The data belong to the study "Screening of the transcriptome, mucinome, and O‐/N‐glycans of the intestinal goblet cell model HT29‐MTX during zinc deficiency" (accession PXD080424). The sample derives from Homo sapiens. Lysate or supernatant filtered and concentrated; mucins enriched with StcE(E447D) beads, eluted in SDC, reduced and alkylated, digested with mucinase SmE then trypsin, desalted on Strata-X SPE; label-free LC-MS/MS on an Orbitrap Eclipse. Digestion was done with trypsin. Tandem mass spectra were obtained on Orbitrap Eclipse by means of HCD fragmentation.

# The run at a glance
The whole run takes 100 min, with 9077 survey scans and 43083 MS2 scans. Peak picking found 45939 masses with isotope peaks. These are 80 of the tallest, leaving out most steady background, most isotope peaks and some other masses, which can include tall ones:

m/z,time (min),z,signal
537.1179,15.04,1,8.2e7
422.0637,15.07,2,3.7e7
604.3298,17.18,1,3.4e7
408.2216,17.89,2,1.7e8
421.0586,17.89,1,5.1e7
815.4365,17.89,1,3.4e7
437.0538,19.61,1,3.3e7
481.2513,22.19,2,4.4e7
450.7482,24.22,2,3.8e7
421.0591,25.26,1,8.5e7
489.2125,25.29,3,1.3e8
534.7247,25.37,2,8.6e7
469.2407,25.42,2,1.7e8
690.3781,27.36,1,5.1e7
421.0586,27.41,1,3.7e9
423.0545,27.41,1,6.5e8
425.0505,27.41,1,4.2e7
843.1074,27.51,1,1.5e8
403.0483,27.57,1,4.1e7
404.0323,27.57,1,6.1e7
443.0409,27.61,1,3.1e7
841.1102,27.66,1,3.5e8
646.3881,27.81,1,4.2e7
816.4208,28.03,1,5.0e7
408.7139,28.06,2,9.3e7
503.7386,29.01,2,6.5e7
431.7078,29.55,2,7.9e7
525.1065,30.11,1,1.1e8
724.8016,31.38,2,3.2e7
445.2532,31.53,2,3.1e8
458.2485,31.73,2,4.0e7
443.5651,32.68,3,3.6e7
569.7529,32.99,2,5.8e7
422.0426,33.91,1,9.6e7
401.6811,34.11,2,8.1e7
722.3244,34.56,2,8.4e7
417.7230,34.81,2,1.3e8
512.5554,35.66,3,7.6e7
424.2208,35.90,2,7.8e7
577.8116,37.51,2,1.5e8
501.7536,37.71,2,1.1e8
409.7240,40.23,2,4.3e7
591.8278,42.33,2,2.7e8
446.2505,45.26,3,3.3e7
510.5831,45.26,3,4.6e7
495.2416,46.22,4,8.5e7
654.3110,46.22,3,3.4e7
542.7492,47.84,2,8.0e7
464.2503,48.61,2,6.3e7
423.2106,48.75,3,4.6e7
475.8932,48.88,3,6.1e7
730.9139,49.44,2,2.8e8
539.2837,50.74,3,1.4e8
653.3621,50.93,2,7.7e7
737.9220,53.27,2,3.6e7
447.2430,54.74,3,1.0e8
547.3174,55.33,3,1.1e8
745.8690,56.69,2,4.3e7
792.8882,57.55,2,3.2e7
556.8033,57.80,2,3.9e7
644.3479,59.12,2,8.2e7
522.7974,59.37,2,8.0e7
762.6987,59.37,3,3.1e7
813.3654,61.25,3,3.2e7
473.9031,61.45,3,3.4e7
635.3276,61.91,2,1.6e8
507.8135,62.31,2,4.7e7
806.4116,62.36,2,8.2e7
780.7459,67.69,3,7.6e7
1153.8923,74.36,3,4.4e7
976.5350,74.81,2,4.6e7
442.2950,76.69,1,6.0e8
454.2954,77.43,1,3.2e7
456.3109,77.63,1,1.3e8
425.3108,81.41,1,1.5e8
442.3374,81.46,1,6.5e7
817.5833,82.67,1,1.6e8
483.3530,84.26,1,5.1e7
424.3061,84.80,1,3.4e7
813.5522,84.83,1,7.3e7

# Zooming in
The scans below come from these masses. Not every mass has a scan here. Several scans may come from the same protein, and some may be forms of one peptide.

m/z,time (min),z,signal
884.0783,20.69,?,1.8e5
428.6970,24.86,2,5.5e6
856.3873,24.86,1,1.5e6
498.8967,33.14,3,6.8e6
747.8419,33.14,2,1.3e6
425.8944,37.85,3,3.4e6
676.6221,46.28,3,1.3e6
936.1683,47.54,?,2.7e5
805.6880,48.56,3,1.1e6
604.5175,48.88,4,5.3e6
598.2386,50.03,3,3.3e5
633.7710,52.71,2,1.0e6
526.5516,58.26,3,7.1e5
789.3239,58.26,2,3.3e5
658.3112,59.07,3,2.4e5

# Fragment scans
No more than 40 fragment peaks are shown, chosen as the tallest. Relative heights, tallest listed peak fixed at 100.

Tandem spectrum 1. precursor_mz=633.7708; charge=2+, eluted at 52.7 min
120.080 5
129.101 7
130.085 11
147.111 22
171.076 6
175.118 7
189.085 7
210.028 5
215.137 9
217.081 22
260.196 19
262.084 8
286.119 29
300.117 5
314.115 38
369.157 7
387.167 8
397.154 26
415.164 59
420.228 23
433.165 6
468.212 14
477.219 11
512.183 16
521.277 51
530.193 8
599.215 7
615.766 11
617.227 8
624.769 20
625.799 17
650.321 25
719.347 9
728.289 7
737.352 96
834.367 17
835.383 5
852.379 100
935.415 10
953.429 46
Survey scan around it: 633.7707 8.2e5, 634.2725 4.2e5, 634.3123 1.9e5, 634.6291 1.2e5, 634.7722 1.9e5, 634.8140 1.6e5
Sequences that fit:
  C[Pyro-carbamidomethyl]GLTDSETC[Carbamidomethyl]LK - likely
Source protein: Mucin-5AC (MUC5AC, P98088), if the peptide is right
Identified fragments:
* 147.111 = y1
* 260.196 = y2
* 420.228 = y3
* 521.277 = y4
* 650.321 = y5
* 737.352 = y6
* 852.379 = y7
* 953.429 = y8
* 477.219 = y8^2
* 314.115 = b3
* 415.164 = b4
* 530.193 = b5
* 617.227 = b6
* 129.101 = y1-H2O
* 130.085 = y1-NH3
* 719.347 = y6-H2O
* 834.367 = y7-H2O
* 935.415 = y8-H2O
* 468.212 = y8-H2O^2
* 397.154 = b4-H2O
* 512.183 = b5-H2O
* 599.215 = b6-H2O
* 286.119 = a3
* 624.769 = parent-H2O^2
* 189.085 = TD-CO internal
* 215.137 = LT internal
* 217.081 = TD internal
* 262.084 = TC[Carbamidomethyl] internal

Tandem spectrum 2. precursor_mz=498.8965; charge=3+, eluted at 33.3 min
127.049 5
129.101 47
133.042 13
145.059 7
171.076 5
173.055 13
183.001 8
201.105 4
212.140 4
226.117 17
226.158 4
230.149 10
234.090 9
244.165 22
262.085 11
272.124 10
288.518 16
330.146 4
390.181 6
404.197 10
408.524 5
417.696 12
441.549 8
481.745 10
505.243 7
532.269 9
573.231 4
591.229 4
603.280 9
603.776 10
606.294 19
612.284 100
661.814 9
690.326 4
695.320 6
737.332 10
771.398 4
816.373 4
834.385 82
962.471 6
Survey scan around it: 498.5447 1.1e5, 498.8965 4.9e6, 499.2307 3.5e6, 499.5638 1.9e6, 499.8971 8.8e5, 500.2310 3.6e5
Sequences that fit:
  DGVC[Carbamidomethyl]TKPMTTC[Carbamidomethyl]PK - confident
Source protein: Mucin-5AC (MUC5AC, P98088)
Identified fragments:
* 244.165 = y2
* 404.197 = y3
* 505.243 = y4
* 606.294 = y5
* 737.332 = y6
* 834.385 = y7
* 417.696 = y7^2
* 962.471 = y8
* 481.745 = y8^2
* 532.269 = y9^2
* 612.284 = y10^2
* 408.524 = y10^3
* 661.814 = y11^2
* 441.549 = y11^3
* 690.326 = y12^2
* 173.055 = b2
* 272.124 = b3
* 129.101 = y1-H2O
* 816.373 = y7-H2O
* 603.280 = y10-H2O^2
* 603.776 = y10-NH3^2
* 145.059 = a2
* 212.140 = TK-H2O internal
* 230.149 = TK internal
* 234.090 = C[Carbamidomethyl]T-CO internal
* 262.085 = C[Carbamidomethyl]T internal
* 330.146 = PMT internal
* 390.181 = C[Carbamidomethyl]TK internal
* 591.229 = PMTTC[Carbamidomethyl] internal
* 133.042 = Imm-C(cam)

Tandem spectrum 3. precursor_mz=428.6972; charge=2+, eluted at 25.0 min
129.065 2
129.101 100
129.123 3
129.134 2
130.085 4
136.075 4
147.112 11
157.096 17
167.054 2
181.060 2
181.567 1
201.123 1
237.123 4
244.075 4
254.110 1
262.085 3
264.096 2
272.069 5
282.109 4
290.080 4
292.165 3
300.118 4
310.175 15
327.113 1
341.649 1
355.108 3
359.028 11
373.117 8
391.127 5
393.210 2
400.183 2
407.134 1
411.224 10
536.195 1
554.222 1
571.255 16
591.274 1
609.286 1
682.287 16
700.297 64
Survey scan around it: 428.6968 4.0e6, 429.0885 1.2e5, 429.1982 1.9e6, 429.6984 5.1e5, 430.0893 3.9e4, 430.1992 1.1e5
Sequences that fit:
  GVEC[Carbamidomethyl]TYK - confident
Source protein: Mucin-5AC (MUC5AC, P98088)
Identified fragments:
* 147.112 = y1
* 310.175 = y2
* 411.224 = y3
* 571.255 = y4
* 700.297 = y5
* 400.183 = y6^2
* 157.096 = b2
* 130.085 = y1-NH3
* 292.165 = y2-H2O
* 393.210 = y3-H2O
* 554.222 = y4-NH3
* 682.287 = y5-H2O
* 341.649 = y5-H2O^2
* 129.101 = a2
* 244.075 = C[Carbamidomethyl]T-H2O internal
* 262.085 = C[Carbamidomethyl]T internal
* 272.069 = EC[Carbamidomethyl]-H2O internal
* 290.080 = EC[Carbamidomethyl] internal
* 373.117 = EC[Carbamidomethyl]T-H2O internal
* 391.127 = EC[Carbamidomethyl]T internal
* 136.075 = Imm-Y

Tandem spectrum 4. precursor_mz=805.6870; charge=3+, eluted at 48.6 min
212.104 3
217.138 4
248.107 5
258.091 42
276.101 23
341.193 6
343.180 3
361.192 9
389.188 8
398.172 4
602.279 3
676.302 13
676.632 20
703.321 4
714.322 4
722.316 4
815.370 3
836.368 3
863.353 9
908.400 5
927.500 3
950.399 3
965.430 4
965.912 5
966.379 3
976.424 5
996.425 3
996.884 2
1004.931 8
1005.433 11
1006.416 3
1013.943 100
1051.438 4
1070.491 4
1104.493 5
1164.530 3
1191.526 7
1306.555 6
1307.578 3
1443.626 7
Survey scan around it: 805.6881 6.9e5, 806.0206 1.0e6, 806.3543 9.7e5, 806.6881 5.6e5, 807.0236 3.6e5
Sequences that fit:
  GSMIPNGESVHDSGAIC[Carbamidomethyl]TC[Carbamidomethyl]THGK - confident
Source protein: Mucin-5AC (MUC5AC, P98088)
Identified fragments:
* 341.193 = y3
* 602.279 = y5
* 703.321 = y6
* 863.353 = y7
* 976.424 = y8
* 1104.493 = y10
* 1191.526 = y11
* 1306.555 = y12
* 1443.626 = y13
* 722.316 = y13^2
* 815.370 = y15^2
* 908.400 = y17^2
* 965.430 = y18^2
* 1013.943 = y19^2
* 1070.491 = y20^2
* 276.101 = b3
* 389.188 = b4
* 1004.931 = y19-H2O^2
* 1005.433 = y19-NH3^2
* 258.091 = b3-H2O
* 248.107 = a3
* 361.192 = a4
* 212.104 = PN internal
* 398.172 = PNGE internal

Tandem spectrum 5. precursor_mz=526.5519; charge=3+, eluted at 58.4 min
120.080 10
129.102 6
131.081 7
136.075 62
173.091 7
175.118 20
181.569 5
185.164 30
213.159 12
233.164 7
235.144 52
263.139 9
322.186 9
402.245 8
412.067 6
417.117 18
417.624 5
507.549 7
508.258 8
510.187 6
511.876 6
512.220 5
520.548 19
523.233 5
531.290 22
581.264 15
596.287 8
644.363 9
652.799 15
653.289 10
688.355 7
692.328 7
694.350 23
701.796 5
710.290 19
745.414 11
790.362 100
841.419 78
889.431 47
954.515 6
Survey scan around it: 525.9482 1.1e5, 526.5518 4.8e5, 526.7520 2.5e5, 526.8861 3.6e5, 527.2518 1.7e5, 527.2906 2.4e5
Sequences that fit:
  GTDSGDFDTLENLR plus a calcium ion in place of two protons (+37.947 Da), site not determined - probable
Source protein: Mucin-5AC (MUC5AC, P98088)
Identified fragments:
* 175.118 = y1
* 402.245 = y3
* 531.290 = y4
* 644.363 = y5
* 745.414 = y6
* 523.233 = y8^2
* 710.290 = y12^2
* 131.081 = a2
* 520.548 = parent-H2O^3
* 120.080 = Imm-F

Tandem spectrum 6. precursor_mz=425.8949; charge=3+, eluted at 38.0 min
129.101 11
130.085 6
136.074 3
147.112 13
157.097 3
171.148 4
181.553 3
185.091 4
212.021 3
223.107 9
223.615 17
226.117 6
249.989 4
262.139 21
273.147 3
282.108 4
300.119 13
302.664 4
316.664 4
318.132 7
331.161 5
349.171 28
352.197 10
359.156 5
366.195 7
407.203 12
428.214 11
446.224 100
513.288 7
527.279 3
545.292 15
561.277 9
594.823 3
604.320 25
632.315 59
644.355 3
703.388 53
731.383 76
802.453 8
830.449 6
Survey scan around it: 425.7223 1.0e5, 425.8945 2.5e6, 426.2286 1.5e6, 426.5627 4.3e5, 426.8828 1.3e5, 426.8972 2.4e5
Sequences that fit:
  SYRPGAVVPSDK - confident
Source protein: Mucin-5AC (MUC5AC, P98088)
Identified fragments:
* 147.112 = y1
* 262.139 = y2
* 349.171 = y3
* 446.224 = y4
* 223.615 = y4^2
* 545.292 = y5
* 273.147 = y5^2
* 644.355 = y6
* 513.288 = y10^2
* 594.823 = y11^2
* 407.203 = b3
* 561.277 = b5
* 632.315 = b6
* 316.664 = b6^2
* 731.383 = b7
* 366.195 = b7^2
* 830.449 = b8
* 129.101 = y1-H2O
* 130.085 = y1-NH3
* 331.161 = y3-H2O
* 428.214 = y4-H2O
* 527.279 = y5-H2O
* 223.107 = a2
* 604.320 = a6
* 703.388 = a7
* 802.453 = a8
* 157.097 = PS-CO internal
* 185.091 = PS internal
* 226.117 = PGA internal
* 282.108 = PSD-H2O internal
* 300.119 = PSD internal
* 136.074 = Imm-Y

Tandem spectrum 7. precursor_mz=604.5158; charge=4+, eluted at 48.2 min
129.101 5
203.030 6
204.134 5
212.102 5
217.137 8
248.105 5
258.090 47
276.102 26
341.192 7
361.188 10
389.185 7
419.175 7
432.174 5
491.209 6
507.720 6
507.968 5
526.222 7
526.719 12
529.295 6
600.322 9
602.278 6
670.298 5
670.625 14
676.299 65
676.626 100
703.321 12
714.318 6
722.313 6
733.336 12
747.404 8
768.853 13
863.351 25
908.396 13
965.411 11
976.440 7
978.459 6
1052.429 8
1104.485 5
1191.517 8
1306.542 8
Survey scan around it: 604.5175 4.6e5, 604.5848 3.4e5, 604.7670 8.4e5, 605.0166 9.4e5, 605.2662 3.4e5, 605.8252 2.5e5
Same neutral mass as scan 4, at another charge and at about the same time. The peaks in common include scan 4's y7, y8, y10, y11, y12, y13^2, y17^2 and y18^2.
Sequences that fit:
  GSMIPNGESVHDSGAIC[Carbamidomethyl]TC[Carbamidomethyl]THGK - confident
Source protein: Mucin-5AC (MUC5AC, P98088)
Identified fragments:
* 204.134 = y2
* 341.192 = y3
* 602.278 = y5
* 703.321 = y6
* 863.351 = y7
* 432.174 = y7^2
* 976.440 = y8
* 1104.485 = y10
* 1191.517 = y11
* 1306.542 = y12
* 722.313 = y13^2
* 908.396 = y17^2
* 965.411 = y18^2
* 676.299 = y19^3
* 276.102 = b3
* 389.185 = b4
* 129.101 = y1-H2O
* 258.090 = b3-H2O
* 248.105 = a3
* 361.188 = a4
* 212.102 = PN internal

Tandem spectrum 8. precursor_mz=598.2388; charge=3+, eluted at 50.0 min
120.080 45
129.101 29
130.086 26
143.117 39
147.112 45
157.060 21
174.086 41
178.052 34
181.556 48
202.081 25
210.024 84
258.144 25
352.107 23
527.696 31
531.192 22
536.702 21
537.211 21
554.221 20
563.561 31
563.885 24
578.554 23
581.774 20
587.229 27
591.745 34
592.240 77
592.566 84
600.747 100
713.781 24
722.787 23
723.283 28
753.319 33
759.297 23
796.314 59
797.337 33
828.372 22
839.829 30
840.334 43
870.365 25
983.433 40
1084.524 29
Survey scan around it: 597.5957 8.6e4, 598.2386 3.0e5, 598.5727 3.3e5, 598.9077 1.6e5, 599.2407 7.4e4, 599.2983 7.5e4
Sequences that fit:
  NSFEDPC[Carbamidomethyl]SLSVENEK with a calcium ion in place of two protons (+37.947 Da) (unlocalised) - possible
Source protein: Mucin-5AC (MUC5AC, P98088), if the peptide is right
Identified fragments:
* 147.112 = y1
* 581.774 = y10^2
* 722.787 = y12^2
* 796.314 = y13^2
* 839.829 = y14^2
* 202.081 = b2
* 129.101 = y1-H2O
* 130.086 = y1-NH3
* 258.144 = y2-H2O
* 713.781 = y12-H2O^2
* 174.086 = a2
* 592.240 = parent-H2O^3
* 592.566 = parent-NH3^3
* 120.080 = Imm-F
* 723.283 = y12^2 M+1
* 840.334 = y14^2 M+1

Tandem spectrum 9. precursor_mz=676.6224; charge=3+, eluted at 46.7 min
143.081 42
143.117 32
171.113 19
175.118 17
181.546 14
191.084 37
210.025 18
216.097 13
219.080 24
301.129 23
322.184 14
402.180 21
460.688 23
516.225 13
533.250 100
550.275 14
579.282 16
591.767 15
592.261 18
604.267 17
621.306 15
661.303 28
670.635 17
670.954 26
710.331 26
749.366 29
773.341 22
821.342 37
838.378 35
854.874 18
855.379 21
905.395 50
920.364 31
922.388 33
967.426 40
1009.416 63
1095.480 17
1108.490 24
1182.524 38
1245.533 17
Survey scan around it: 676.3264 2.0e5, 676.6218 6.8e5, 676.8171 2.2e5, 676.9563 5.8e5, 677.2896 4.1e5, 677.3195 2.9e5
Sequences that fit:
  SMTYHYHVSTC[Carbamidomethyl]QPTC[Carbamidomethyl]R - confident
Source protein: Mucin-5AC (MUC5AC, P98088)
Identified fragments:
* 175.118 = y1
* 533.250 = y4
* 661.303 = y5
* 821.342 = y6
* 922.388 = y7
* 1009.416 = y8
* 1108.490 = y9
* 1245.533 = y10
* 773.341 = y12^2
* 854.874 = y13^2
* 905.395 = y14^2
* 219.080 = b2
* 920.364 = b7
* 460.688 = b7^2
* 604.267 = b10^2
* 516.225 = y4-NH3
* 191.084 = a2
* 670.954 = parent-NH3^3
* 301.129 = YH internal
* 402.180 = TYH internal
* 855.379 = y13^2 M+1

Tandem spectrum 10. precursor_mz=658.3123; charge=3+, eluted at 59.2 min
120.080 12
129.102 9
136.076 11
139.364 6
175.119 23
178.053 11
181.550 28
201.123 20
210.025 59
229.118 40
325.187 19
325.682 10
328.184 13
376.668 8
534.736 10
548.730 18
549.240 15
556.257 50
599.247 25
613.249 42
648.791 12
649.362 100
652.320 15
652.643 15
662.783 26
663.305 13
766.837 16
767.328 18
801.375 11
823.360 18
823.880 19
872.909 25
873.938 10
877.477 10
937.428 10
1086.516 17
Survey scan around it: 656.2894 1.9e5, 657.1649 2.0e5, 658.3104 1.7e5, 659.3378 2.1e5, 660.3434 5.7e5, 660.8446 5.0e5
Sequences that fit:
  VEVIGTDESQEVPYTIR and a calcium ion in place of two protons (+37.947 Da), position not fixed by the fragments - possible
Source protein: Mucin-5AC (MUC5AC, P98088), if the peptide is right
Identified fragments:
* 175.119 = y1
* 649.362 = y5
* 325.187 = y5^2
* 877.477 = y7
* 766.837 = y13^2
* 872.909 = y15^2
* 937.428 = y16^2
* 229.118 = b2
* 328.184 = b3
* 201.123 = a2
* 652.643 = parent-NH3^3
* 136.076 = Imm-Y

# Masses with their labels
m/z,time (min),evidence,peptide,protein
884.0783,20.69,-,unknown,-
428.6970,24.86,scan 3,GVEC[Carbamidomethyl]TYK,MUC5AC
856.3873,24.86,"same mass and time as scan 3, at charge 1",GVEC[Carbamidomethyl]TYK,MUC5AC
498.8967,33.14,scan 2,DGVC[Carbamidomethyl]TKPMTTC[Carbamidomethyl]PK,MUC5AC
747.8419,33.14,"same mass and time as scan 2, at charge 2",DGVC[Carbamidomethyl]TKPMTTC[Carbamidomethyl]PK,MUC5AC
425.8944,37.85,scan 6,SYRPGAVVPSDK,MUC5AC
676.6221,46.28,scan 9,SMTYHYHVSTC[Carbamidomethyl]QPTC[Carbamidomethyl]R,MUC5AC
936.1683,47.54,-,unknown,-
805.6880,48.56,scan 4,GSMIPNGESVHDSGAIC[Carbamidomethyl]TC[Carbamidomethyl]THGK,MUC5AC
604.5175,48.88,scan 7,GSMIPNGESVHDSGAIC[Carbamidomethyl]TC[Carbamidomethyl]THGK,MUC5AC
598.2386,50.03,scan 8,"NSFEDPC[Carbamidomethyl]SLSVENEK and a calcium ion in place of two protons (+37.947 Da), position not fixed by the fragments (only a guess)","MUC5AC, if the peptide is right"
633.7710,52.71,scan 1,C[Pyro-carbamidomethyl]GLTDSETC[Carbamidomethyl]LK (uncertain),"MUC5AC, if the peptide is right"
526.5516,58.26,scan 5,GTDSGDFDTLENLR with a calcium ion in place of two protons (+37.947 Da) (unlocalised),MUC5AC
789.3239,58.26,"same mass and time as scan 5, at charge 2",GTDSGDFDTLENLR with a calcium ion in place of two protons (+37.947 Da); the site is not settled,MUC5AC
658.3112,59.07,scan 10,VEVIGTDESQEVPYTIR with a calcium ion in place of two protons (+37.947 Da); the site is not settled (only a guess),"MUC5AC, if the peptide is right"

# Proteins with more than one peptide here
- Scans 2, 3, 4, 5, 6, 7 and 9: 6 peptides of Mucin-5AC (MUC5AC, P98088). These scans cover residues 694-722, 767-789, 1243-1254, 1265-1271 and 1401-1414 of its 5654 residues. Scans 1, 8 and 10 may belong here too.